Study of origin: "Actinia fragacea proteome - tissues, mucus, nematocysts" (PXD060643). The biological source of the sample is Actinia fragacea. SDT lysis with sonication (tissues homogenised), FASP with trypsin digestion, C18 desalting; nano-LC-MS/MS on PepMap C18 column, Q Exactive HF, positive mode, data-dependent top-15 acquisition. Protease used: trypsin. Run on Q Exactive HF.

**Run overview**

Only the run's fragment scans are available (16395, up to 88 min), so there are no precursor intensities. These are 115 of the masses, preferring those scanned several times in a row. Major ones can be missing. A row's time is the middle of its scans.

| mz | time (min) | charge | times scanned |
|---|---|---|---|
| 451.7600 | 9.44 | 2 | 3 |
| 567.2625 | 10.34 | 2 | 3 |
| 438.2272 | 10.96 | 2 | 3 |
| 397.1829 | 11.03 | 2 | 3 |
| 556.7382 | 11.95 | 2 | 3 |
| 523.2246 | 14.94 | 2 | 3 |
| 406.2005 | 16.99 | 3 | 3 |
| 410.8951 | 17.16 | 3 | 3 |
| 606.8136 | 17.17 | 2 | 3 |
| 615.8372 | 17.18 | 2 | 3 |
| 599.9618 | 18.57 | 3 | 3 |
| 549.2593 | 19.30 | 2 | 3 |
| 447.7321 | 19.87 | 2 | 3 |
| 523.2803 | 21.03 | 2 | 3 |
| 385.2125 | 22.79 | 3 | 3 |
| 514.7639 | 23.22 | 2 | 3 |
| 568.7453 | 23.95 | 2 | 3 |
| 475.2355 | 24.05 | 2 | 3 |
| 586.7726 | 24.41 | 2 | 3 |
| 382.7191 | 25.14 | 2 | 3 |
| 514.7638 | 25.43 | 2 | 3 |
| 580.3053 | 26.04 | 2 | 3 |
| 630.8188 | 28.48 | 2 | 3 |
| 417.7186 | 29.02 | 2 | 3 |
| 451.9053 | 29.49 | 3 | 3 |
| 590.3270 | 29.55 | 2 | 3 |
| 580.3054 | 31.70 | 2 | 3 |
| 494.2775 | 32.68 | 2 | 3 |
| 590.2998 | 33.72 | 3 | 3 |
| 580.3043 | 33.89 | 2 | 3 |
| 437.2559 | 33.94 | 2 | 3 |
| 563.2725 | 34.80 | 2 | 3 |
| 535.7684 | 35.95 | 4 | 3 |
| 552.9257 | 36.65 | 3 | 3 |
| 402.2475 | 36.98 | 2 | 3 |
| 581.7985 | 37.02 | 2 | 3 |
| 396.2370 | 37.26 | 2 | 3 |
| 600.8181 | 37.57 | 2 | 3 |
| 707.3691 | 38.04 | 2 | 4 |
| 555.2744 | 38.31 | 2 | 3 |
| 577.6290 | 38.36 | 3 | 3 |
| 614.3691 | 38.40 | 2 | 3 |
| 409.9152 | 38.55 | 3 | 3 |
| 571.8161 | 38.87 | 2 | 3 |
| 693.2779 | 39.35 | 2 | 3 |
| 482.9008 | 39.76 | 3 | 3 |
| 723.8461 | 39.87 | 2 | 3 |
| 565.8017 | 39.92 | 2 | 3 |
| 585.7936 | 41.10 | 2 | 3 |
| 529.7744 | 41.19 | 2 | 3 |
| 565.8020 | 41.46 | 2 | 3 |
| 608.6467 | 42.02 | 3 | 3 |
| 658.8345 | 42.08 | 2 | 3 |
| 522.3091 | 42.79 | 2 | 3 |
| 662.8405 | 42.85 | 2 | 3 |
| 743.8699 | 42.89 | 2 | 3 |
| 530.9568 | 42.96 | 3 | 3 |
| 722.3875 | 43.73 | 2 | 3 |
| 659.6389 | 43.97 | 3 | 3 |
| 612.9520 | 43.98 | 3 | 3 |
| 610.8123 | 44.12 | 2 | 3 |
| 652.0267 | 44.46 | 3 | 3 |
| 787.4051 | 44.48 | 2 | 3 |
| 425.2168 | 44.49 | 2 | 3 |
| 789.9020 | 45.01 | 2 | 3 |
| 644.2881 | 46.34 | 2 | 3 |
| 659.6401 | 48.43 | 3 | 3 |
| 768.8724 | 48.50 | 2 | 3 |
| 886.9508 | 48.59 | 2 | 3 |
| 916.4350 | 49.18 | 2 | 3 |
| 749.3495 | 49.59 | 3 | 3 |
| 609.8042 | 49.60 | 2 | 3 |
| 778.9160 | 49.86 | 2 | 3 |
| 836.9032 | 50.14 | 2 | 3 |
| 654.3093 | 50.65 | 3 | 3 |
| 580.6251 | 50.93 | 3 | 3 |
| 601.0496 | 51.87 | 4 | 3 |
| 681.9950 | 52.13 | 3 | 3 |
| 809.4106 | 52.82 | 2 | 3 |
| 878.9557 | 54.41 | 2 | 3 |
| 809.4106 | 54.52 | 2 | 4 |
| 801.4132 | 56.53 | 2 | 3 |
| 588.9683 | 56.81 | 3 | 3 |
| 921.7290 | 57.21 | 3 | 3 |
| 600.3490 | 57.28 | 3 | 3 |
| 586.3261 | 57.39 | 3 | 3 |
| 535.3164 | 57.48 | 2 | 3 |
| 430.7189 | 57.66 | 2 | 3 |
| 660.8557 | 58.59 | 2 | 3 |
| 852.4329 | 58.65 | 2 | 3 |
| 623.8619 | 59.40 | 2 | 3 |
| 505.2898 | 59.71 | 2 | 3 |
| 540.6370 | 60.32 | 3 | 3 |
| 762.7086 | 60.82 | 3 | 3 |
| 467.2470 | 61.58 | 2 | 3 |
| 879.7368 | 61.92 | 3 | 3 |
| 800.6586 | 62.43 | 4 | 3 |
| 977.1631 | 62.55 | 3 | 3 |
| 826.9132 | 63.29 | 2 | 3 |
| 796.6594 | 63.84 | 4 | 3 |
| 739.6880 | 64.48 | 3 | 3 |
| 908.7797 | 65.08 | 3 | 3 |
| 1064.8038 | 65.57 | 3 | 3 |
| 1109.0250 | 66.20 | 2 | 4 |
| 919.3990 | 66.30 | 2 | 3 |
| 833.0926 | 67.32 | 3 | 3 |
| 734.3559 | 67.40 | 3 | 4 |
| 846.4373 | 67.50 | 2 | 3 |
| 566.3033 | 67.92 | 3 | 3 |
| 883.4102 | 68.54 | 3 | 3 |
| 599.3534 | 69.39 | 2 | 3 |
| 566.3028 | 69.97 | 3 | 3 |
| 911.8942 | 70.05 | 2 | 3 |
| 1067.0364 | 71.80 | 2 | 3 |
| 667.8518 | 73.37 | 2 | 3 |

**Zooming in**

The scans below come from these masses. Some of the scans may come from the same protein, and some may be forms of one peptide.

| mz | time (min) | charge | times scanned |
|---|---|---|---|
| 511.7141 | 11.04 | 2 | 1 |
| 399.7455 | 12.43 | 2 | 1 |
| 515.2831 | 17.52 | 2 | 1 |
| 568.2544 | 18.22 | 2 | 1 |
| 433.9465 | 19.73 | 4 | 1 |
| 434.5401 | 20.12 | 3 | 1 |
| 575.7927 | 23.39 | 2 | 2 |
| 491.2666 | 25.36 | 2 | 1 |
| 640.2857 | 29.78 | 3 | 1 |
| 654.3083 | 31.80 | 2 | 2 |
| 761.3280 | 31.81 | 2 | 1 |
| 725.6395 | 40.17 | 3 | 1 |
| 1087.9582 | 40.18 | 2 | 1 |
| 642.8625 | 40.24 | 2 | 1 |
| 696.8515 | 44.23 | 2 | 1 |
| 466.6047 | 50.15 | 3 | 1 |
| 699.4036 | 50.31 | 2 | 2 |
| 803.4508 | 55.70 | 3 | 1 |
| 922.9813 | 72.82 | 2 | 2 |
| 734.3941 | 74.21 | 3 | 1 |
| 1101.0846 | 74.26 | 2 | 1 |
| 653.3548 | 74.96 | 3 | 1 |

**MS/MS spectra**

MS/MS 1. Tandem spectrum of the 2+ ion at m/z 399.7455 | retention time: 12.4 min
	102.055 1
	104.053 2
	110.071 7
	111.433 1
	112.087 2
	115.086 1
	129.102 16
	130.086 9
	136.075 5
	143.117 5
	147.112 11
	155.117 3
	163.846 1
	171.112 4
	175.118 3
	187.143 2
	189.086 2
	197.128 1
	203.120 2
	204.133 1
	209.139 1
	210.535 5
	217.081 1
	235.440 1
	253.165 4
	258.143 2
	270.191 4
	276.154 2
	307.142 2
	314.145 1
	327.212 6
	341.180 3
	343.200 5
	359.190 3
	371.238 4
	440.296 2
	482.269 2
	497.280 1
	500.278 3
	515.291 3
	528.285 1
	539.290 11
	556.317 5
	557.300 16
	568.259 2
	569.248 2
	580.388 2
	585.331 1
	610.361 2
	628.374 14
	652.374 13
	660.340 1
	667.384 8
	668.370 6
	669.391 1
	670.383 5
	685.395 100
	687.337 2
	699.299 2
Ions assigned: R-NH3 immonium at 112.087 | y(1)-H2O at 129.102 | y(1)-NH3 at 130.086 | a(2) at 143.117 | y(1) at 147.112 | b(2) at 171.112 | internal LR at 270.191 | internal GLR at 327.212 | y(3)-H2O at 341.180 | y(6)²⁺ at 343.200 | y(3) at 359.190 | b(4) at 440.296 | internal LRPD at 482.269 | y(4)-H2O at 497.280 | y(4) at 515.291 | y(5)-H2O at 610.361 | y(5) at 628.374 | b(6) at 652.374 | y(6)-H2O at 667.384 | y(6)-NH3 at 668.370 | y(6) at 685.395
Rank 1: IGLRPDK
Probability correct: 99%
Source protein: Uncharacterized protein LOC116303960 (LOC116303960, A0A6P8IT64, Actinia tenebrosa)

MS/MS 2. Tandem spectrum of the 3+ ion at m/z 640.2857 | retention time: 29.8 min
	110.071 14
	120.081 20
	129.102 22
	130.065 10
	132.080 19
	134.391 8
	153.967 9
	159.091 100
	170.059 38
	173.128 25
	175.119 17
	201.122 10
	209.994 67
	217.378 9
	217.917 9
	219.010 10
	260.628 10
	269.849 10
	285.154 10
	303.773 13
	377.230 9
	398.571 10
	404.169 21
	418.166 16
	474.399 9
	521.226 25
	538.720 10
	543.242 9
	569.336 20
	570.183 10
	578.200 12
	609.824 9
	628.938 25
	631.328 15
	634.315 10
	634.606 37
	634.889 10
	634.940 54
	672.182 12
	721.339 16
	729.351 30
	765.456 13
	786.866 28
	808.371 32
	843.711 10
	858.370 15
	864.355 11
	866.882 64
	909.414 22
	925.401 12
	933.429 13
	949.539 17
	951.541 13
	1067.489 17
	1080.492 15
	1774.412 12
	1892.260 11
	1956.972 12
Ions assigned: H immonium at 110.071 | W immonium at 159.091 | internal SI-CO at 173.128 | y(1) at 175.119 | internal SI at 201.122 | b(6)-NH3²⁺ at 418.166 | y(3) at 521.226 | y(4) at 634.315 | prec-NH3³⁺ at 634.606 | prec-NH3³⁺ 13C at 634.940 | y(5) at 721.339 | y(12)²⁺ at 729.351 | y(13)²⁺ at 786.866 | y(6) at 808.371 | y(14)-NH3²⁺ at 858.370 | b(14)-NH3²⁺ at 864.355 | y(14)²⁺ at 866.882 | y(7) at 909.414 | y(9) at 1067.489
Rank 1: WC[Carbamidomethyl]DRPHGTTSSIC[Carbamidomethyl]WR
Probability correct: 99%
Source protein: lysozyme (LOC116290951, A0A6P8HMR8, Actinia tenebrosa)

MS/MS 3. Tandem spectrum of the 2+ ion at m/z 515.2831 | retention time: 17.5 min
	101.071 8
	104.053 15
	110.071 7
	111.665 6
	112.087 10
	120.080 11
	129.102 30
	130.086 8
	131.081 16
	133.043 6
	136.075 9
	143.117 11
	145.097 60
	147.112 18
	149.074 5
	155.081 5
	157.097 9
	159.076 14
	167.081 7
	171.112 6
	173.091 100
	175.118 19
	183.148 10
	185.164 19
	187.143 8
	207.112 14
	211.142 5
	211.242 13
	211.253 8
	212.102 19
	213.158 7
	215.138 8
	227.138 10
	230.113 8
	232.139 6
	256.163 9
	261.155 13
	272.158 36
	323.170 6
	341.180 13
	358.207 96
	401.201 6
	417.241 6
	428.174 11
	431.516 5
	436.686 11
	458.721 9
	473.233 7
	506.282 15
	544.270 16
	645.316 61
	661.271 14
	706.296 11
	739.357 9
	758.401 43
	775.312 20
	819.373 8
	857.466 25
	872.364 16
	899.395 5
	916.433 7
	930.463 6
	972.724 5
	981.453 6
Ions assigned: y(1)-H2O at 129.102 | y(1)-NH3 at 130.086 | internal AV-CO at 143.117 | a(2) at 145.097 | y(1) at 147.112 | b(2)-H2O at 155.081 | internal AV at 171.112 | b(2) at 173.091 | internal VI-CO at 185.164 | internal IT-CO at 187.143 | internal PN at 212.102 | internal VI at 213.158 | internal IT at 215.138 | y(2) at 261.155 | b(3) at 272.158 | y(3)-NH3 at 341.180 | y(3) at 358.207 | internal ITAD at 401.201 | y(4) at 473.233 | y(5) at 544.270 | y(6) at 645.316 | y(7) at 758.401 | y(8) at 857.466
Rank 1: TAVITADPNK
Probability correct: 99%
Source protein: Uncharacterized protein LOC116303960 (LOC116303960, A0A6P8IT64, Actinia tenebrosa)

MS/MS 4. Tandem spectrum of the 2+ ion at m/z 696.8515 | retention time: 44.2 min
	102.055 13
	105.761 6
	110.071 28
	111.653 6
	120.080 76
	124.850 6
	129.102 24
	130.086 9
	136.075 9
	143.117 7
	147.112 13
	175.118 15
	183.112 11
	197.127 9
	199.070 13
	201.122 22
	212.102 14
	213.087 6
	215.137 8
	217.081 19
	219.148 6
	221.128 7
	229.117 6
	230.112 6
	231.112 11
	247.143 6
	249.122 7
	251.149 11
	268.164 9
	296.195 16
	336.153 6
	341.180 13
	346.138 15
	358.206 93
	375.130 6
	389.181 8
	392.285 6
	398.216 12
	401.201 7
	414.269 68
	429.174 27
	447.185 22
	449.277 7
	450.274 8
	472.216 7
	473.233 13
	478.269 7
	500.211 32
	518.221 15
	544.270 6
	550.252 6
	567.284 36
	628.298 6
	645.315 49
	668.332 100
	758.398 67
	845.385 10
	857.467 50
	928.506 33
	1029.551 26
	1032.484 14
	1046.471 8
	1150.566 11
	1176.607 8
Against scan 3, the neutral mass is about 363.14 Da heavier. Shared peaks include scan 3's y(1), y(3), y(4), y(5), y(6), y(7) and y(8).
Ions assigned: a(1) at 102.055 | F immonium at 120.080 | y(1)-H2O at 129.102 | y(1)-NH3 at 130.086 | y(1) at 147.112 | internal IT-H2O at 197.127 | b(2)-H2O at 199.070 | internal PN at 212.102 | internal DP at 213.087 | internal IT at 215.137 | b(2) at 217.081 | internal FT-CO at 221.128 | internal FT-H2O at 231.112 | internal FT at 249.122 | a(3) at 336.153 | y(3)-NH3 at 341.180 | b(3)-H2O at 346.138 | y(3) at 358.206 | internal ITAD at 401.201 | b(4)-H2O at 447.185 | y(4) at 473.233 | b(5)-H2O at 518.221 | y(5) at 544.270 | y(6) at 645.315 | y(7) at 758.398 | y(8) at 857.467 | y(9) at 928.506 | y(10) at 1029.551
Rank 1: ESFTAVITADPNK
Probability correct: 99%
Source protein: Uncharacterized protein LOC116303960 (LOC116303960, A0A6P8IT64, Actinia tenebrosa)

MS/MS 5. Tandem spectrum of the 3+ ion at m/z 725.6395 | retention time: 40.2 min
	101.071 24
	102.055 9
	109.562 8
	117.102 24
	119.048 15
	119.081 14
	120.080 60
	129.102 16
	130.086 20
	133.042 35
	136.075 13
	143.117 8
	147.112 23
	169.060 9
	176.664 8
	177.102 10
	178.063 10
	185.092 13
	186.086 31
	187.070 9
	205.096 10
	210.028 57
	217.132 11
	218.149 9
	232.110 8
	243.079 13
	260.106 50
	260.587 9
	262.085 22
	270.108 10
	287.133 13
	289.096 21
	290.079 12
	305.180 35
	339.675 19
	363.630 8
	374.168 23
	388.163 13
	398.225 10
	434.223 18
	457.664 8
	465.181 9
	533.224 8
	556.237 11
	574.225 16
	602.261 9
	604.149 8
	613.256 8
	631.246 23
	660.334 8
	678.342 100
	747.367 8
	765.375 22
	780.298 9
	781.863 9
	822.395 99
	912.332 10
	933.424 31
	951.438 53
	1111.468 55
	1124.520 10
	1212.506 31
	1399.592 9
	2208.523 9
Ions assigned: Q immonium at 101.071 | E immonium at 102.055 | F immonium at 120.080 | y(1)-H2O at 129.102 | y(1)-NH3 at 130.086 | C(cam) immonium at 133.042 | y(1) at 147.112 | internal GE-H2O at 169.060 | internal GF-CO at 177.102 | internal SP at 185.092 | internal QG at 186.086 | internal GE at 187.070 | internal GF at 205.096 | y(2) at 218.149 | a(2) at 232.110 | b(2) at 260.106 | internal TC[Carbamidomethyl] at 262.085 | internal GQT at 287.133 | internal C[Carbamidomethyl]Q at 289.096 | internal C[Carbamidomethyl]E at 290.079 | y(3) at 305.180 | y(6)²⁺ at 339.675 | internal PFE at 374.168 | b(3) at 388.163 | y(4) at 434.223 | y(10)²⁺ at 556.237 | b(5) at 574.225 | b(6) at 631.246 | y(6)-H2O at 660.334 | y(6) at 678.342 | y(7)-H2O at 747.367 | y(7) at 765.375 | y(8) at 822.395 | y(9)-H2O at 933.424 | y(9) at 951.438 | y(10) at 1111.468 | y(11) at 1212.506
Rank 1: VC[Carbamidomethyl]QGEGFGQTC[Carbamidomethyl]EGSPFESAK
Probability correct: 99%
Source protein: Uncharacterized protein LOC116303960 (LOC116303960, A0A6P8IT64, Actinia tenebrosa)

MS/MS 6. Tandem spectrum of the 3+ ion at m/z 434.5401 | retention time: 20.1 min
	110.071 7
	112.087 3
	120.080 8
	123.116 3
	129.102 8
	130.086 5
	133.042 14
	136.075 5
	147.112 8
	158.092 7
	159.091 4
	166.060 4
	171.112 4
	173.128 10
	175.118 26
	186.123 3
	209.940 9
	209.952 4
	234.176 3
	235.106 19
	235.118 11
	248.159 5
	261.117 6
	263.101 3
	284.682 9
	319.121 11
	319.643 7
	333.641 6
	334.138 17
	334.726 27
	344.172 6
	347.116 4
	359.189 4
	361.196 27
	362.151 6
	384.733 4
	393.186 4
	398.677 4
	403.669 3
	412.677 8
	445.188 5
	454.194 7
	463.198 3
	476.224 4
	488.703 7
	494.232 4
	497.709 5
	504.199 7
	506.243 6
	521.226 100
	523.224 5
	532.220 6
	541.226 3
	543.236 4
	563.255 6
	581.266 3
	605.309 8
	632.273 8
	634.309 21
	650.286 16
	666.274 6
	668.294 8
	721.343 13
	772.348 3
Against scan 2, the neutral mass is about 617.24 Da lighter. Recurring here: that scan's y(1), y(3), y(4) and y(5).
Ions assigned: H immonium at 110.071 | R-NH3 immonium at 112.087 | C(cam) immonium at 133.042 | y(1)-NH3 at 158.092 | W immonium at 159.091 | y(1) at 175.118 | b(2) at 235.118 | y(3)²⁺ at 261.117 | internal C[Carbamidomethyl]W-CO at 319.121 | y(2)-NH3 at 344.172 | internal C[Carbamidomethyl]W at 347.116 | y(2) at 361.196 | b(4) at 393.186 | b(5)-H2O at 476.224 | b(5) at 494.232 | y(3)-NH3 at 504.199 | y(3) at 521.226 | b(6)-H2O at 563.255 | b(6) at 581.266 | y(4) at 634.309 | b(7)-H2O at 650.286 | b(7) at 668.294 | y(5) at 721.343
Rank 1: PHGTTSSIC[Carbamidomethyl]WR
Probability correct: 99%
Source protein: lysozyme (LOC116290951, A0A6P8HMR8, Actinia tenebrosa)

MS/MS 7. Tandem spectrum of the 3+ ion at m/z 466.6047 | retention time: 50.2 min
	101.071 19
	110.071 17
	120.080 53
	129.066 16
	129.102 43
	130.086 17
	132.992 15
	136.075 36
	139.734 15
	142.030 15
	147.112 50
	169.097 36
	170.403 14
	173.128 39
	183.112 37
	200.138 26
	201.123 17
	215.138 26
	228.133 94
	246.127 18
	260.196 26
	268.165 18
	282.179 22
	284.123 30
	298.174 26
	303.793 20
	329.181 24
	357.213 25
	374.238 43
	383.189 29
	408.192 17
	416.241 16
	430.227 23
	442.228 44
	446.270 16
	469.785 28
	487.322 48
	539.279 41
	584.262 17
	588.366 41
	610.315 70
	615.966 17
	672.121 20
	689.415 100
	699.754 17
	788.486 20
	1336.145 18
Ions assigned: y(1)-H2O at 129.102 | y(1)-NH3 at 130.086 | y(1) at 147.112 | internal PA at 169.097 | internal VT-CO at 173.128 | internal VT-H2O at 183.112 | a(2) at 200.138 | internal VT at 201.123 | internal TI at 215.138 | b(2) at 228.133 | y(2) at 260.196 | internal PAV at 268.165 | internal DPA at 284.123 | internal TIN at 329.181 | y(3)-NH3 at 357.213 | y(3) at 374.238 | internal VDPA at 383.189 | internal TTIN at 430.227 | b(4) at 442.228 | y(9)-H2O²⁺ at 469.785 | y(4) at 487.322 | b(5) at 539.279 | y(5) at 588.366 | b(6) at 610.315 | y(6) at 689.415 | y(7) at 788.486
Rank 1: LNVDPAVTTINIK
Probability correct: 99%
Source protein: Uncharacterized protein LOC116303960 (LOC116303960, A0A6P8IT64, Actinia tenebrosa)

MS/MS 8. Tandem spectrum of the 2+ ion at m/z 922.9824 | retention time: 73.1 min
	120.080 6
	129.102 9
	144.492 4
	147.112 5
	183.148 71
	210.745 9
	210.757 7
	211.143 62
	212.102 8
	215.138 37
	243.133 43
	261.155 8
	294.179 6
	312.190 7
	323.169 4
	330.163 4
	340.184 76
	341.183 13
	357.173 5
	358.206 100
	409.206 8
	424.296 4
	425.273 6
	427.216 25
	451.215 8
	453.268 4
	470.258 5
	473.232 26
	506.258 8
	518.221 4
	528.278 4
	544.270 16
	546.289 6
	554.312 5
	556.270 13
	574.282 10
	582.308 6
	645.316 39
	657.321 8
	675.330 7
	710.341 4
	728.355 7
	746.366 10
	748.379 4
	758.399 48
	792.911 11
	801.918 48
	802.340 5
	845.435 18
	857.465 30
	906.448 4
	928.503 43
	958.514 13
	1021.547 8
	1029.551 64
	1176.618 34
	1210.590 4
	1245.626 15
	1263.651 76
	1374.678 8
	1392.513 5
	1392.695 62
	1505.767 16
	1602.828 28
Compared with scan 4, the neutral mass is about 452.26 Da heavier. The peaks in common include scan 4's y(3), y(4), y(5), y(6), y(7), y(8), y(9) and y(10).
Ions assigned: F immonium at 120.080 | y(1)-H2O at 129.102 | y(1) at 147.112 | internal PL-CO at 183.148 | internal PL at 211.143 | internal PN at 212.102 | a(2) at 215.138 | b(2) at 243.133 | y(2) at 261.155 | a(3) at 312.190 | internal LES at 330.163 | b(3) at 340.184 | y(3)-NH3 at 341.183 | y(3) at 358.206 | a(4) at 425.273 | internal PLES at 427.216 | b(4) at 453.268 | y(4) at 473.232 | y(5) at 544.270 | a(5) at 554.312 | internal PLESF at 574.282 | b(5) at 582.308 | y(6) at 645.316 | internal PLESFT at 675.330 | y(7) at 758.399 | y(15)-H2O²⁺ at 792.911 | y(15)²⁺ at 801.918 | y(8) at 857.465 | y(9) at 928.503 | y(10) at 1029.551 | y(11) at 1176.618 | y(12) at 1263.651 | y(13)-H2O at 1374.678 | y(13) at 1392.695 | y(14) at 1505.767 | y(15) at 1602.828
Rank 1: IEPLESFTAVITADPNK
Probability correct: 99%
Source protein: Uncharacterized protein LOC116303960 (LOC116303960, A0A6P8IT64, Actinia tenebrosa)

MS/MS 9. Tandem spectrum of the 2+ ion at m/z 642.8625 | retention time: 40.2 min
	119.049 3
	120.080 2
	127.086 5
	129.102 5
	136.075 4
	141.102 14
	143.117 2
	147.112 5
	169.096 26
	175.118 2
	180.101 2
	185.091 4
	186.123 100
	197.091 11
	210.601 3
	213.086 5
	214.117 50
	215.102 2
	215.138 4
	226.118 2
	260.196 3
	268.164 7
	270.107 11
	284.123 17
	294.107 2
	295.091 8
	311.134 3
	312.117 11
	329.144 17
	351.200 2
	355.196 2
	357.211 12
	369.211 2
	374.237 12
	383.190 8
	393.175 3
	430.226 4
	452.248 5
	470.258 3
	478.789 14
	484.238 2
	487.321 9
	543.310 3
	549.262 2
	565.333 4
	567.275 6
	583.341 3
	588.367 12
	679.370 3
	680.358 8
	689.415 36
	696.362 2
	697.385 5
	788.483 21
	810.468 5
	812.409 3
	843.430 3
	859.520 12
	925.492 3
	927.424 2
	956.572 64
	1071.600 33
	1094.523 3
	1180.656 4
Relative to scan 7, this peptide measures about 113.08 Da lighter. The peaks in common include scan 7's y(1), y(2), y(3), y(4), y(5), y(6) and y(7). Moved by the same mass: that scan's b(4) to 329.144 (b(3) here).
Ions assigned: y(1)-H2O at 129.102 | internal PA-CO at 141.102 | y(1) at 147.112 | internal PA at 169.096 | internal DP-CO at 185.091 | a(2) at 186.123 | b(2)-NH3 at 197.091 | internal DP at 213.086 | b(2) at 214.117 | internal VD at 215.102 | internal TI at 215.138 | y(2) at 260.196 | internal PAV at 268.164 | internal DPA at 284.123 | b(3)-H2O at 311.134 | b(3)-NH3 at 312.117 | b(3) at 329.144 | y(3)-NH3 at 357.211 | internal PAVT at 369.211 | y(3) at 374.237 | internal VDPA at 383.190 | internal TTIN at 430.226 | internal PAVTT at 470.258 | y(9)²⁺ at 478.789 | y(4) at 487.321 | internal PAVTTI at 583.341 | y(5) at 588.367 | y(6) at 689.415 | y(7) at 788.483 | y(8) at 859.520 | y(9) at 956.572 | y(10) at 1071.600
Rank 1: NVDPAVTTINIK
Probability correct: 99%
Source protein: Uncharacterized protein LOC116303960 (LOC116303960, A0A6P8IT64, Actinia tenebrosa)

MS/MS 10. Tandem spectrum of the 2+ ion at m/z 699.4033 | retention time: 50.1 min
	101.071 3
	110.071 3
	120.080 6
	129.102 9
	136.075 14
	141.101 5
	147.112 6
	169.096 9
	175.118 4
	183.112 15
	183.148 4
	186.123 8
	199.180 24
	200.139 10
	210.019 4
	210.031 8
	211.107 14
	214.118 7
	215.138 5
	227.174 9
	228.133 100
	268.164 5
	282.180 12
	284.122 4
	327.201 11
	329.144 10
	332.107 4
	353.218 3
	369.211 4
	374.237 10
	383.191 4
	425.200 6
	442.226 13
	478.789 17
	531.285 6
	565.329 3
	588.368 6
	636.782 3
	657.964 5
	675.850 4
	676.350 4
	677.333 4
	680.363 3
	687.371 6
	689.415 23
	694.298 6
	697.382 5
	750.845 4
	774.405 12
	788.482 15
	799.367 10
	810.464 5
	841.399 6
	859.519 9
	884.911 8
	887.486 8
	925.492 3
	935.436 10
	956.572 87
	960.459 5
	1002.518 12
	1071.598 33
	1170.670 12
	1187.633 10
Same neutral mass as scan 7, in a different charge state and at about the same time. The peaks in common include scan 7's b(2), b(4), y(1), y(3), y(5), y(6) and y(7).
Ions assigned: y(1)-H2O at 129.102 | internal PA-CO at 141.101 | y(1) at 147.112 | internal PA at 169.096 | internal NV-CO at 186.123 | a(2) at 200.139 | b(2)-NH3 at 211.107 | internal NV at 214.118 | internal TI at 215.138 | b(2) at 228.133 | internal PAV at 268.164 | internal DPA at 284.122 | b(3) at 327.201 | internal NVD at 329.144 | internal PAVT at 369.211 | y(3) at 374.237 | internal VDPA at 383.191 | b(4)-NH3 at 425.200 | b(4) at 442.226 | y(9)²⁺ at 478.789 | y(5) at 588.368 | y(6) at 689.415 | y(7) at 788.482 | y(8) at 859.519 | y(9) at 956.572 | y(10) at 1071.598 | y(11) at 1170.670
Rank 1: LNVDPAVTTINIK
Probability correct: 99%
Source protein: Uncharacterized protein LOC116303960 (LOC116303960, A0A6P8IT64, Actinia tenebrosa)

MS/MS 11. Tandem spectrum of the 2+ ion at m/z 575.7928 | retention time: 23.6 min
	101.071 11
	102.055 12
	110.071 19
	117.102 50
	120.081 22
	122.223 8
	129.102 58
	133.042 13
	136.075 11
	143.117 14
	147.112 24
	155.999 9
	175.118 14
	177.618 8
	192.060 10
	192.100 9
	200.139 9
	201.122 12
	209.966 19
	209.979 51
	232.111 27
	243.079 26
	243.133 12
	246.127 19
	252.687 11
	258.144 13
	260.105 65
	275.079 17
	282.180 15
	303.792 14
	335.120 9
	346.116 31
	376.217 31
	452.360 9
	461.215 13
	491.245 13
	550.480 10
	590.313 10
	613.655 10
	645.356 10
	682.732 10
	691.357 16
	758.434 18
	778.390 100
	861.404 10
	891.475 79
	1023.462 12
Ions assigned: y(1)-H2O at 129.102 | C(cam) immonium at 133.042 | y(1) at 147.112 | y(2)-H2O at 200.139 | y(2)-NH3 at 201.122 | a(2) at 232.111 | y(5)²⁺ at 246.127 | b(2) at 260.105 | y(4) at 376.217 | y(5) at 491.245 | y(6) at 590.313 | y(7) at 691.357 | y(8) at 778.390 | y(9) at 891.475
Rank 1: VC[Carbamidomethyl]ISTVDGTAK
Probability correct: 99%
Source protein: Uncharacterized protein LOC116303960 (LOC116303960, A0A6P8IT64, Actinia tenebrosa)

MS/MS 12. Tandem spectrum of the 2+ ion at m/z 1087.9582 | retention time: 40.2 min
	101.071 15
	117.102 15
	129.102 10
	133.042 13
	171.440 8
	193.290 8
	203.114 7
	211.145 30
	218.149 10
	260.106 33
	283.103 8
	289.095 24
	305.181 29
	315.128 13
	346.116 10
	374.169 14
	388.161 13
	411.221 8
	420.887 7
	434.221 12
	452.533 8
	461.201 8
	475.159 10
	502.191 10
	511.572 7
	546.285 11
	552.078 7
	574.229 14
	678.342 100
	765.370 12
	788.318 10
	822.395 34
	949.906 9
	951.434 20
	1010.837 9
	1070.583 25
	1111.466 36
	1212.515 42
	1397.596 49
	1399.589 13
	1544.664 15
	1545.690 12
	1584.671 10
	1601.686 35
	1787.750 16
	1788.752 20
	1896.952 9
Same neutral mass as scan 5, in a different charge state and at about the same time. Shared peaks include that scan's y(3), y(4), y(6), y(7), y(8), y(9), y(10) and y(11).
Ions assigned: Q immonium at 101.071 | y(1)-H2O at 129.102 | C(cam) immonium at 133.042 | y(2) at 218.149 | b(2) at 260.106 | internal C[Carbamidomethyl]Q at 289.095 | y(3) at 305.181 | internal QGE at 315.128 | internal C[Carbamidomethyl]QG at 346.116 | internal PFE at 374.169 | b(3) at 388.161 | y(4) at 434.221 | internal SPFE at 461.201 | internal C[Carbamidomethyl]QGE at 475.159 | b(5) at 574.229 | y(6) at 678.342 | y(7) at 765.370 | y(8) at 822.395 | y(9) at 951.434 | y(10) at 1111.466 | y(11) at 1212.515 | y(13) at 1397.596 | y(14) at 1544.664 | y(15)-NH3 at 1584.671 | y(15) at 1601.686 | y(17) at 1787.750 | y(17) 13C at 1788.752
Rank 1: VC[Carbamidomethyl]QGEGFGQTC[Carbamidomethyl]EGSPFESAK
Probability correct: 99%
Source protein: Uncharacterized protein LOC116303960 (LOC116303960, A0A6P8IT64, Actinia tenebrosa)

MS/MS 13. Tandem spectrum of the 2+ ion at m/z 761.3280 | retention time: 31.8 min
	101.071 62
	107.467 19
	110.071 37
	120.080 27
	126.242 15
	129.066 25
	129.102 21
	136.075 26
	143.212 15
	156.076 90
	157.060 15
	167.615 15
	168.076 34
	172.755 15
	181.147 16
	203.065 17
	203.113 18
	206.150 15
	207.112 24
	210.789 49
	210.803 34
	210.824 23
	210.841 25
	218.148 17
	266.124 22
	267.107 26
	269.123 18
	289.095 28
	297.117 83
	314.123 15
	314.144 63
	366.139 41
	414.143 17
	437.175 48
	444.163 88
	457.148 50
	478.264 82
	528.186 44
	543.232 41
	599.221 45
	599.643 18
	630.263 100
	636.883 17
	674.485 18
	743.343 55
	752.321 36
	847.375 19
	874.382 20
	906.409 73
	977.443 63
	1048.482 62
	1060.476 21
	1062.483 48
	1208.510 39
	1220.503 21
Ions assigned: a(1) at 101.071 | H immonium at 110.071 | Y immonium at 136.075 | y(1) at 156.076 | b(2)-H2O at 168.076 | y(2)-H2O at 266.124 | y(2)-NH3 at 267.107 | internal QC[Carbamidomethyl] at 289.095 | b(3)-NH3 at 297.117 | b(3) at 314.144 | y(3) at 444.163 | b(4)-NH3 at 457.148 | b(5)-NH3 at 528.186 | y(4) at 543.232 | b(6)-NH3 at 599.221 | y(5) at 630.263 | y(6) at 743.343 | prec-H2O²⁺ at 752.321 | b(8)-H2O at 874.382 | y(7) at 906.409 | y(8) at 977.443 | y(9) at 1048.482 | b(10)-H2O at 1060.476 | y(10) at 1208.510 | b(11)-H2O at 1220.503
Rank 1: QGQC[Carbamidomethyl]AAYLSVC[Carbamidomethyl]QH
Probability correct: 90%
Source protein: Uncharacterized protein LOC116303960 (LOC116303960, A0A6P8IT64, Actinia tenebrosa)

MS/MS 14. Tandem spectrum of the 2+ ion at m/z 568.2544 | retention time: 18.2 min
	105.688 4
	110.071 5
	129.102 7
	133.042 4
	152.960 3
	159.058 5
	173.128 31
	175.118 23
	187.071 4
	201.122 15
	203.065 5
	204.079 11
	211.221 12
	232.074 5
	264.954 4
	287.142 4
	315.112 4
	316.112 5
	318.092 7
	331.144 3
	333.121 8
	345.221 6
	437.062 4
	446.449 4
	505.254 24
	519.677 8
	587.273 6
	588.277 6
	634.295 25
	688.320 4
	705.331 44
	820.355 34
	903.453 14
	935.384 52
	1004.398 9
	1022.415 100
Ions assigned: C(cam) immonium at 133.042 | a(2) at 173.128 | y(1) at 175.118 | internal DA at 187.071 | b(2) at 201.122 | internal SD at 203.065 | internal C[Carbamidomethyl]A-CO at 204.079 | internal C[Carbamidomethyl]A at 232.074 | internal DAE at 316.112 | internal SDD at 318.092 | internal C[Carbamidomethyl]AV at 331.144 | y(3) at 345.221 | y(4) at 505.254 | y(5) at 634.295 | y(6) at 705.331 | y(7) at 820.355 | y(8) at 935.384 | y(9)-H2O at 1004.398 | y(9) at 1022.415
Rank 1: ISDDAEC[Carbamidomethyl]AVR
Probability correct: 99%
Source protein: lysozyme (LOC116290951, A0A6P8HMR8, Actinia tenebrosa)

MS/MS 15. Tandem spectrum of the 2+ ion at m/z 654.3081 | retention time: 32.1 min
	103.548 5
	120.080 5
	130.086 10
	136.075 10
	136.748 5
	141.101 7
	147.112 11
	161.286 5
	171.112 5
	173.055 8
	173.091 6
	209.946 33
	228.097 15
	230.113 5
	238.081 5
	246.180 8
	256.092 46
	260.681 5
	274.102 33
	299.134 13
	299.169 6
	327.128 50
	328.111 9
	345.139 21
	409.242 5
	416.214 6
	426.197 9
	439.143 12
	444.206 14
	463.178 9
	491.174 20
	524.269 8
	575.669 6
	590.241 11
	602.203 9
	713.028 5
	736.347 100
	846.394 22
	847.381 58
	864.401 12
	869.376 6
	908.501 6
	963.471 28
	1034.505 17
Ions assigned: y(1)-NH3 at 130.086 | Y immonium at 136.075 | y(1) at 147.112 | internal AV at 171.112 | b(2) at 173.055 | internal TA at 173.091 | internal GTA at 230.113 | y(2) at 246.180 | b(3)-H2O at 256.092 | b(3) at 274.102 | internal AVQ at 299.169 | b(4)-H2O at 327.128 | internal PDD at 328.111 | b(4) at 345.139 | y(3) at 409.242 | a(5) at 416.214 | b(5)-H2O at 426.197 | b(5) at 444.206 | internal PDDY at 491.174 | y(4) at 524.269 | internal PDDYV at 590.241 | y(6) at 736.347 | y(7)-H2O at 846.394 | y(7)-NH3 at 847.381 | y(7) at 864.401 | y(8) at 963.471 | y(9) at 1034.505
Rank 1: DGTAVQPDDYVK
Probability correct: 99%
Source protein: Uncharacterized protein LOC116303960 (LOC116303960, A0A6P8IT64, Actinia tenebrosa)

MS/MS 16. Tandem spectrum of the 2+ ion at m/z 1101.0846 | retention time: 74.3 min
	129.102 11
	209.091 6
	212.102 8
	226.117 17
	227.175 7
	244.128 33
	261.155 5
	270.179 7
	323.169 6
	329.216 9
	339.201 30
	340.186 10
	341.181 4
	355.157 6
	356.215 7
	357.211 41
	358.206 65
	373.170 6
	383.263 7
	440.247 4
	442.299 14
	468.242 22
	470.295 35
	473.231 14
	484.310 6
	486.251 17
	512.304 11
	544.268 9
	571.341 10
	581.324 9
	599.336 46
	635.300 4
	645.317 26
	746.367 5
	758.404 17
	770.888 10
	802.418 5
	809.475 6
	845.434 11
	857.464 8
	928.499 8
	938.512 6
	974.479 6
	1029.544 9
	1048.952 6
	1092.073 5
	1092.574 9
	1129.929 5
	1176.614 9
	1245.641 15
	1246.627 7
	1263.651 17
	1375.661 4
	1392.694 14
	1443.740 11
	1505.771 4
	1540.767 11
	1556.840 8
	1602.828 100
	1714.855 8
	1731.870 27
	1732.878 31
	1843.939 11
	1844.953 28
Relative to scan 8, this peptide measures about 356.20 Da heavier. Recurring here: scan 8's y(8), y(9), y(10), y(11), y(12), y(13), y(14) and y(15). Shifted by that mass: that scan's b(2) to 599.336 (b(5) here), b(4) to 809.475 (b(7) here), b(5) to 938.512 (b(8) here).
Ions assigned: y(1)-H2O at 129.102 | internal PN at 212.102 | b(2)-H2O at 226.117 | internal LI at 227.175 | b(2) at 244.128 | y(2) at 261.155 | a(3) at 329.216 | b(3)-H2O at 339.201 | b(3)-NH3 at 340.186 | y(3)-NH3 at 341.181 | internal LIE at 356.215 | b(3) at 357.211 | y(3) at 358.206 | a(4) at 442.299 | b(4) at 470.295 | y(4) at 473.231 | internal KLIE at 484.310 | y(5) at 544.268 | a(5) at 571.341 | b(5)-H2O at 581.324 | b(5) at 599.336 | y(6) at 645.317 | y(7) at 758.404 | b(7) at 809.475 | y(8) at 857.464 | y(9) at 928.499 | b(8) at 938.512 | y(10) at 1029.544 | prec-H2O²⁺ at 1092.073 | prec-NH3²⁺ at 1092.574 | y(11) at 1176.614 | y(12)-H2O at 1245.641 | y(12)-NH3 at 1246.627 | y(12) at 1263.651 | y(13)-NH3 at 1375.661 | y(13) at 1392.694 | y(14) at 1505.771 | b(14) at 1556.840 | y(15) at 1602.828 | y(16)-NH3 at 1714.855 | y(16) at 1731.870 | y(16) 13C at 1732.878 | b(17) at 1843.939 | y(17) at 1844.953
Rank 1: DKLIEPLESFTAVITADPNK
Probability correct: 99%
Source protein: Uncharacterized protein LOC116303960 (LOC116303960, A0A6P8IT64, Actinia tenebrosa)

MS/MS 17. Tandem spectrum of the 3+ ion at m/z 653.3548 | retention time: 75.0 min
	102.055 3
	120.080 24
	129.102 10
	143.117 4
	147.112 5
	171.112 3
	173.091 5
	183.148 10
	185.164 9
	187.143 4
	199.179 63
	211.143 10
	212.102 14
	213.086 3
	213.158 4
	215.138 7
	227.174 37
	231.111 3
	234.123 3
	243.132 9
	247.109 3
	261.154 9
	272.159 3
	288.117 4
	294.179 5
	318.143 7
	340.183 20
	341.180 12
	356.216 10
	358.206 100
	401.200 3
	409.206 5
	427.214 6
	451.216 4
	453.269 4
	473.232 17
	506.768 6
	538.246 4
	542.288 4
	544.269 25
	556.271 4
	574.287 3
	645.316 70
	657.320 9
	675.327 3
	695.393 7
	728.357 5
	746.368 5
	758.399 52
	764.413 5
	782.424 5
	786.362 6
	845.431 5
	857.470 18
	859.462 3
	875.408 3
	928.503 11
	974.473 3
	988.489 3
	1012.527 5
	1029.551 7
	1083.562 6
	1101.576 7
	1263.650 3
Compared with scan 8, this peptide measures about 113.09 Da heavier. Recurring here: scan 8's y(4), y(5), y(6), y(7), y(8), y(9), y(10) and y(12). Moved by the same mass: scan 8's b(2) to 356.216 (b(3) here), b(3) to 453.269 (b(4) here), b(5) to 695.393 (b(6) here).
Ions assigned: E immonium at 102.055 | F immonium at 120.080 | y(1)-H2O at 129.102 | internal AV-CO at 143.117 | y(1) at 147.112 | internal AV at 171.112 | internal TA at 173.091 | internal PL-CO at 183.148 | internal VI-CO at 185.164 | internal IT-CO at 187.143 | a(2) at 199.179 | internal PL at 211.143 | internal PN at 212.102 | internal DP at 213.086 | internal VI at 213.158 | internal IT at 215.138 | b(2) at 227.174 | internal IE at 243.132 | y(2) at 261.154 | internal TAV at 272.159 | internal TAD at 288.117 | internal IEP at 340.183 | y(3)-NH3 at 341.180 | b(3) at 356.216 | y(3) at 358.206 | internal ITAD at 401.200 | internal PLES at 427.214 | b(4) at 453.269 | y(4) at 473.232 | y(10)-NH3²⁺ at 506.768 | y(5) at 544.269 | internal PLESF at 574.287 | y(6) at 645.316 | internal PLESFT at 675.327 | b(6) at 695.393 | y(7) at 758.399 | b(7)-H2O at 764.413 | b(7) at 782.424 | y(8) at 857.470 | y(9) at 928.503 | b(9)-H2O at 1012.527 | y(10) at 1029.551 | b(10)-H2O at 1083.562 | b(10) at 1101.576 | y(12) at 1263.650
Rank 1: LIEPLESFTAVITADPNK
Probability correct: 99%
Source protein: Uncharacterized protein LOC116303960 (LOC116303960, A0A6P8IT64, Actinia tenebrosa)

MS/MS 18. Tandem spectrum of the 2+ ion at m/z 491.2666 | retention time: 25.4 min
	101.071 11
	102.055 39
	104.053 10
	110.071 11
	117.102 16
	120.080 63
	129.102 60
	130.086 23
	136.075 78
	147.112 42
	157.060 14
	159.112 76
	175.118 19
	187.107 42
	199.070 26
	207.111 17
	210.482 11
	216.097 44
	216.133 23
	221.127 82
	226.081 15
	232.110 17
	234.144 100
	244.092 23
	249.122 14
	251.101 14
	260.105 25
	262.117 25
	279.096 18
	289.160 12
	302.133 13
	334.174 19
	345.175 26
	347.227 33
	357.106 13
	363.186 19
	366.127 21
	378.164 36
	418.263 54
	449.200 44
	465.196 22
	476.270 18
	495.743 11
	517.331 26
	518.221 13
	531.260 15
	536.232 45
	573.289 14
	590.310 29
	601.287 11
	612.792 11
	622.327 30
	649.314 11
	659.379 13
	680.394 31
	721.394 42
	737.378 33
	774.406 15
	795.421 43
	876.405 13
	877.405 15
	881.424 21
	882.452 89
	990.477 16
Ions assigned: y(1)-H2O at 129.102 | y(1)-NH3 at 130.086 | Y immonium at 136.075 | y(1) at 147.112 | a(2) at 159.112 | b(2) at 187.107 | y(2)-H2O at 216.133 | y(2) at 234.144 | b(3) at 302.133 | internal YVA at 334.174 | y(3) at 347.227 | internal SDY at 366.127 | internal DYV at 378.164 | y(4) at 418.263 | internal DYVA at 449.200 | b(4) at 465.196 | y(5) at 517.331 | y(6) at 680.394 | y(7) at 795.421 | y(8) at 882.452
Rank 1: VSDYVAISK
Probability correct: 99%
Source protein: Uncharacterized protein LOC116303960 (LOC116303960, A0A6P8IT64, Actinia tenebrosa)

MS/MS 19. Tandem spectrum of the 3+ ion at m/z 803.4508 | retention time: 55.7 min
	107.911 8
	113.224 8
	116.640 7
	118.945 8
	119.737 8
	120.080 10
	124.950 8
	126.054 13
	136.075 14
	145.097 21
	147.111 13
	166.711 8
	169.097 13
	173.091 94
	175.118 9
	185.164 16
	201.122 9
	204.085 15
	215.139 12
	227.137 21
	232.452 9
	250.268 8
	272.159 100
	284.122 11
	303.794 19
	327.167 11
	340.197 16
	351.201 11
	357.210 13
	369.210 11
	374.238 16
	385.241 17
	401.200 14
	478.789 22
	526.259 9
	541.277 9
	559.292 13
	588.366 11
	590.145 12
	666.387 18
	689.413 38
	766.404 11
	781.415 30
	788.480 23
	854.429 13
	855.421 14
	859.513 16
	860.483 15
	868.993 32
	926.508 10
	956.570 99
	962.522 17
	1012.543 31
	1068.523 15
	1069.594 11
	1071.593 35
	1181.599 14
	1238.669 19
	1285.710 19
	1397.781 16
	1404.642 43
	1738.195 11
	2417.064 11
Against scan 7, this peptide measures about 1010.54 Da heavier. Shared peaks include that scan's y(1), y(3), y(5), y(6) and y(7). Shifted by that mass: scan 7's b(2) to 1238.669 (b(12) here).
Ions assigned: a(2) at 145.097 | y(1) at 147.111 | internal PA at 169.097 | b(2) at 173.091 | internal VT at 201.122 | internal IT at 215.139 | b(3) at 272.159 | internal ADP at 284.122 | internal PNK at 340.197 | y(3)-NH3 at 357.210 | internal PAVT at 369.210 | y(3) at 374.238 | b(4) at 385.241 | internal ITAD at 401.200 | y(9)²⁺ at 478.789 | y(5) at 588.366 | internal PNKLNV at 666.387 | y(6) at 689.413 | b(15)-H2O²⁺ at 766.404 | y(7) at 788.480 | y(8) at 859.513 | y(16)-NH3²⁺ at 860.483 | y(16)²⁺ at 868.993 | y(17)²⁺ at 926.508 | y(9) at 956.570 | y(19)²⁺ at 1012.543 | y(10) at 1071.593 | b(12) at 1238.669 | y(13) at 1397.781
Rank 1: TAVITADPNKLNVDPAVTTINIK
Probability correct: 99%
Source protein: Uncharacterized protein LOC116303960 (LOC116303960, A0A6P8IT64, Actinia tenebrosa)

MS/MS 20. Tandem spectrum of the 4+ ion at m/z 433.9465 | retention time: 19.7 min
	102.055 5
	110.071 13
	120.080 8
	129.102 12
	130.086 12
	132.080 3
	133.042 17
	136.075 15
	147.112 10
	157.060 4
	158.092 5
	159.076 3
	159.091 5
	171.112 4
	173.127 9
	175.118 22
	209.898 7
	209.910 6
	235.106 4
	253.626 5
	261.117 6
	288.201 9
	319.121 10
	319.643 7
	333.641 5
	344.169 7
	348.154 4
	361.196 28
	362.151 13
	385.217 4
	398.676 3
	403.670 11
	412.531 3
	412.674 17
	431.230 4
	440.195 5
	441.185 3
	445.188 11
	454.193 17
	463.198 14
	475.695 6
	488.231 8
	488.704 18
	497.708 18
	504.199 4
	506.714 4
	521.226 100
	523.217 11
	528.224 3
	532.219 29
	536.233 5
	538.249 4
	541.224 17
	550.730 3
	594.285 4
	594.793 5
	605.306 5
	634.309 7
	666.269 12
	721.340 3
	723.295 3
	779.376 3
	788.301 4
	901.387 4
Compared with scan 2, this peptide measures about 186.08 Da lighter. The peaks in common include scan 2's y(1), y(3), y(4) and y(5).
Ions assigned: H immonium at 110.071 | a(1) at 133.042 | y(1)-NH3 at 158.092 | internal GT at 159.076 | W immonium at 159.091 | y(1) at 175.118 | y(3)²⁺ at 261.117 | b(5)²⁺ at 333.641 | y(2)-NH3 at 344.169 | y(2) at 361.196 | b(6)²⁺ at 362.151 | b(7)-H2O²⁺ at 403.670 | b(7)²⁺ at 412.674 | b(8)-H2O²⁺ at 454.193 | b(8)²⁺ at 463.198 | b(9)-H2O²⁺ at 497.708 | y(3)-NH3 at 504.199 | b(9)²⁺ at 506.714 | y(3) at 521.226 | b(10)-H2O²⁺ at 541.224 | y(4) at 634.309 | b(5) at 666.269 | y(5) at 721.340 | b(6) at 723.295
Rank 1: C[Carbamidomethyl]DRPHGTTSSIC[Carbamidomethyl]WR
Probability correct: 99%
Source protein: lysozyme (LOC116290951, A0A6P8HMR8, Actinia tenebrosa)

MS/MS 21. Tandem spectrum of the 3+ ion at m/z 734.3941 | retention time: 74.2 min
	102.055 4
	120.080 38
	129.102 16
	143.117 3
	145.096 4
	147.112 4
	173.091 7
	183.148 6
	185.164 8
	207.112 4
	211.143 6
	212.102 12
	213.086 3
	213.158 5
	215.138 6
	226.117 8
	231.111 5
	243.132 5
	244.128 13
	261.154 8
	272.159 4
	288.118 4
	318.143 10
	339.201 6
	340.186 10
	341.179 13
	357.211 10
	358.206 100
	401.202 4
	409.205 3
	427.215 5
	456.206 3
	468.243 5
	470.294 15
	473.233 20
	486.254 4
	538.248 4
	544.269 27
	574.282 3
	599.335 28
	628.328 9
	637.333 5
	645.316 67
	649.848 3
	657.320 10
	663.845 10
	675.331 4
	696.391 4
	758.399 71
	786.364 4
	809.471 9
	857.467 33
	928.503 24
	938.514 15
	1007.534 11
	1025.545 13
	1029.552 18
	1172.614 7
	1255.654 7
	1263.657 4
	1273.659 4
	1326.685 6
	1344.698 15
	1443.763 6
The same neutral mass as scan 16, at another charge and at about the same time. Shared peaks include scan 16's y(4), y(5), y(6), y(7), y(8), y(9), y(10) and y(12).
Ions assigned: E immonium at 102.055 | F immonium at 120.080 | y(1)-H2O at 129.102 | internal TA-CO at 145.096 | y(1) at 147.112 | internal TA at 173.091 | internal PL-CO at 183.148 | internal VI-CO at 185.164 | internal PL at 211.143 | internal PN at 212.102 | internal DP at 213.086 | internal VI at 213.158 | internal IT at 215.138 | b(2)-H2O at 226.117 | internal IE at 243.132 | b(2) at 244.128 | y(2) at 261.154 | internal TAV at 272.159 | internal TAD at 288.118 | b(3)-H2O at 339.201 | b(3)-NH3 at 340.186 | y(3)-NH3 at 341.179 | b(3) at 357.211 | y(3) at 358.206 | internal ITAD at 401.202 | internal PLES at 427.215 | y(4)-NH3 at 456.206 | b(4) at 470.294 | y(4) at 473.233 | y(5) at 544.269 | internal PLESF at 574.282 | b(5) at 599.335 | b(11)-H2O²⁺ at 628.328 | b(11)²⁺ at 637.333 | y(6) at 645.316 | b(12)-H2O²⁺ at 663.845 | internal PLESFT at 675.331 | b(6) at 696.391 | y(7) at 758.399 | b(7) at 809.471 | y(8) at 857.467 | y(9) at 928.503 | b(8) at 938.514 | b(9)-H2O at 1007.534 | b(9) at 1025.545 | y(10) at 1029.552 | b(10) at 1172.614 | b(11)-H2O at 1255.654 | y(12) at 1263.657 | b(11) at 1273.659 | b(12)-H2O at 1326.685 | b(12) at 1344.698 | b(13) at 1443.763
Rank 1: DKLIEPLESFTAVITADPNK
Probability correct: 99%
Source protein: Uncharacterized protein LOC116303960 (LOC116303960, A0A6P8IT64, Actinia tenebrosa)

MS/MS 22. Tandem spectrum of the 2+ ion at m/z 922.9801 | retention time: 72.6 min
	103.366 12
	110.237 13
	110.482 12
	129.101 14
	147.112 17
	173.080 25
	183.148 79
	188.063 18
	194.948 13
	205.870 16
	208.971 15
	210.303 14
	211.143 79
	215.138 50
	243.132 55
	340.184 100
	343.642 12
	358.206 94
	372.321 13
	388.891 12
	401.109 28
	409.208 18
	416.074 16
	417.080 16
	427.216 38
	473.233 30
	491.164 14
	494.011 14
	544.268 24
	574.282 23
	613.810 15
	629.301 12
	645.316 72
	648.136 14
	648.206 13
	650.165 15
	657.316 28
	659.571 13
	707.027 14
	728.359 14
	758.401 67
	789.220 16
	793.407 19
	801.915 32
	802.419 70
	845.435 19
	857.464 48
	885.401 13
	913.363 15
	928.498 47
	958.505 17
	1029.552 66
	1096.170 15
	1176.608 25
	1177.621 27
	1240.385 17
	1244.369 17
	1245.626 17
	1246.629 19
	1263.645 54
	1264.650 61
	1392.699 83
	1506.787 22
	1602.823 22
Same precursor as scan 8. The peaks in common include scan 8's y(8), y(9), y(10), y(11), y(12), y(13), y(15) and y(15)²⁺.
Ions assigned: y(1)-H2O at 129.101 | y(1) at 147.112 | internal PL-CO at 183.148 | internal PL at 211.143 | a(2) at 215.138 | b(2) at 243.132 | b(3) at 340.184 | y(3) at 358.206 | internal PLES at 427.216 | y(4) at 473.233 | y(5) at 544.268 | internal PLESF at 574.282 | y(6) at 645.316 | y(7) at 758.401 | y(15)-NH3²⁺ at 793.407 | y(15)²⁺ at 801.915 | y(8) at 857.464 | y(9) at 928.498 | y(10) at 1029.552 | y(11) at 1176.608 | y(11) 13C at 1177.621 | y(12)-H2O at 1245.626 | y(12)-NH3 at 1246.629 | y(12) at 1263.645 | y(12) 13C at 1264.650 | y(13) at 1392.699 | y(15) at 1602.823
Rank 1: IEPLESFTAVITADPNK
Probability correct: 90%
Source protein: Uncharacterized protein LOC116303960 (LOC116303960, A0A6P8IT64, Actinia tenebrosa)

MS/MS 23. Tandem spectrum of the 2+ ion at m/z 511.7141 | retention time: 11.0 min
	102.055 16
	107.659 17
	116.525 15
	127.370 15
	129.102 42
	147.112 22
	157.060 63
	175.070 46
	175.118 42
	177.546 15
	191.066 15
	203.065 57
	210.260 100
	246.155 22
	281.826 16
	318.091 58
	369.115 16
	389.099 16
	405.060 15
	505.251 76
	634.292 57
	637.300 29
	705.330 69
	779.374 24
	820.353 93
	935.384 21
Against scan 14, this peptide measures about 113.08 Da lighter. Recurring here: scan 14's y(1), y(4), y(5), y(6), y(7) and y(8).
Ions assigned: E immonium at 102.055 | a(2) at 175.070 | y(1) at 175.118 | b(2) at 203.065 | b(3) at 318.091 | y(4) at 505.251 | y(5) at 634.292 | y(6) at 705.330 | y(7) at 820.353 | y(8) at 935.384
Rank 1: SDDAEC[Carbamidomethyl]AVR
Probability correct: 99%
Source protein: lysozyme (LOC116290951, A0A6P8HMR8, Actinia tenebrosa)

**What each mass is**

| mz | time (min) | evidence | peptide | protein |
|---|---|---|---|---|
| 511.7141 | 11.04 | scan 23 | SDDAEC[Carbamidomethyl]AVR | lysozyme (A0A6P8HMR8) |
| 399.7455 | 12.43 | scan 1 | IGLRPDK | Uncharacterized protein LOC116303960 (A0A6P8IT64) |
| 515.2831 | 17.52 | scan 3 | TAVITADPNK | Uncharacterized protein LOC116303960 (A0A6P8IT64) |
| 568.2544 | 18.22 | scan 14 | ISDDAEC[Carbamidomethyl]AVR | lysozyme (A0A6P8HMR8) |
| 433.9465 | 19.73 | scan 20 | C[Carbamidomethyl]DRPHGTTSSIC[Carbamidomethyl]WR | lysozyme (A0A6P8HMR8) |
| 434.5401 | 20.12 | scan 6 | PHGTTSSIC[Carbamidomethyl]WR | lysozyme (A0A6P8HMR8) |
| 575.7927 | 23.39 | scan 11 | VC[Carbamidomethyl]ISTVDGTAK | Uncharacterized protein LOC116303960 (A0A6P8IT64) |
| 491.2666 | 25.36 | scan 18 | VSDYVAISK | Uncharacterized protein LOC116303960 (A0A6P8IT64) |
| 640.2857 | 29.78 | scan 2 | WC[Carbamidomethyl]DRPHGTTSSIC[Carbamidomethyl]WR | lysozyme (A0A6P8HMR8) |
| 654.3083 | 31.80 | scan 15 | DGTAVQPDDYVK | Uncharacterized protein LOC116303960 (A0A6P8IT64) |
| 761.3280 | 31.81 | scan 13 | QGQC[Carbamidomethyl]AAYLSVC[Carbamidomethyl]QH | Uncharacterized protein LOC116303960 (A0A6P8IT64) |
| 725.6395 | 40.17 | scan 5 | VC[Carbamidomethyl]QGEGFGQTC[Carbamidomethyl]EGSPFESAK | Uncharacterized protein LOC116303960 (A0A6P8IT64) |
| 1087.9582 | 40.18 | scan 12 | VC[Carbamidomethyl]QGEGFGQTC[Carbamidomethyl]EGSPFESAK | Uncharacterized protein LOC116303960 (A0A6P8IT64) |
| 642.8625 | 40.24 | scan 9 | NVDPAVTTINIK | Uncharacterized protein LOC116303960 (A0A6P8IT64) |
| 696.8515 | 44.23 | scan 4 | ESFTAVITADPNK | Uncharacterized protein LOC116303960 (A0A6P8IT64) |
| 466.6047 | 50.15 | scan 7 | LNVDPAVTTINIK | Uncharacterized protein LOC116303960 (A0A6P8IT64) |
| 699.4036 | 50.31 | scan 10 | LNVDPAVTTINIK | Uncharacterized protein LOC116303960 (A0A6P8IT64) |
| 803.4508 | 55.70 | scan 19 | TAVITADPNKLNVDPAVTTINIK | Uncharacterized protein LOC116303960 (A0A6P8IT64) |
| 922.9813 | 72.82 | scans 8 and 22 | IEPLESFTAVITADPNK | Uncharacterized protein LOC116303960 (A0A6P8IT64) |
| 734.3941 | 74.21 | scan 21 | DKLIEPLESFTAVITADPNK | Uncharacterized protein LOC116303960 (A0A6P8IT64) |
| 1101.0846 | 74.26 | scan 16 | DKLIEPLESFTAVITADPNK | Uncharacterized protein LOC116303960 (A0A6P8IT64) |
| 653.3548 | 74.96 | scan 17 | LIEPLESFTAVITADPNK | Uncharacterized protein LOC116303960 (A0A6P8IT64) |

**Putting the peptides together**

- Scans 1, 3, 4, 5, 7, 8, 9, 10, 11, 12, 13, 15, 16, 17, 18, 19, 21 and 22: 14 peptides of Uncharacterized protein LOC116303960 (LOC116303960, A0A6P8IT64, Actinia tenebrosa). These scans cover residues 57-69, 148-167, 216-227, 251-283, 289-295, 321-331 and 333-341 of its 1577 residues.
- Scans 2, 6, 14, 20 and 23: 5 peptides of lysozyme (LOC116290951, A0A6P8HMR8, Actinia tenebrosa). These scans cover residues 91-105 and 123-132 of its 162 residues.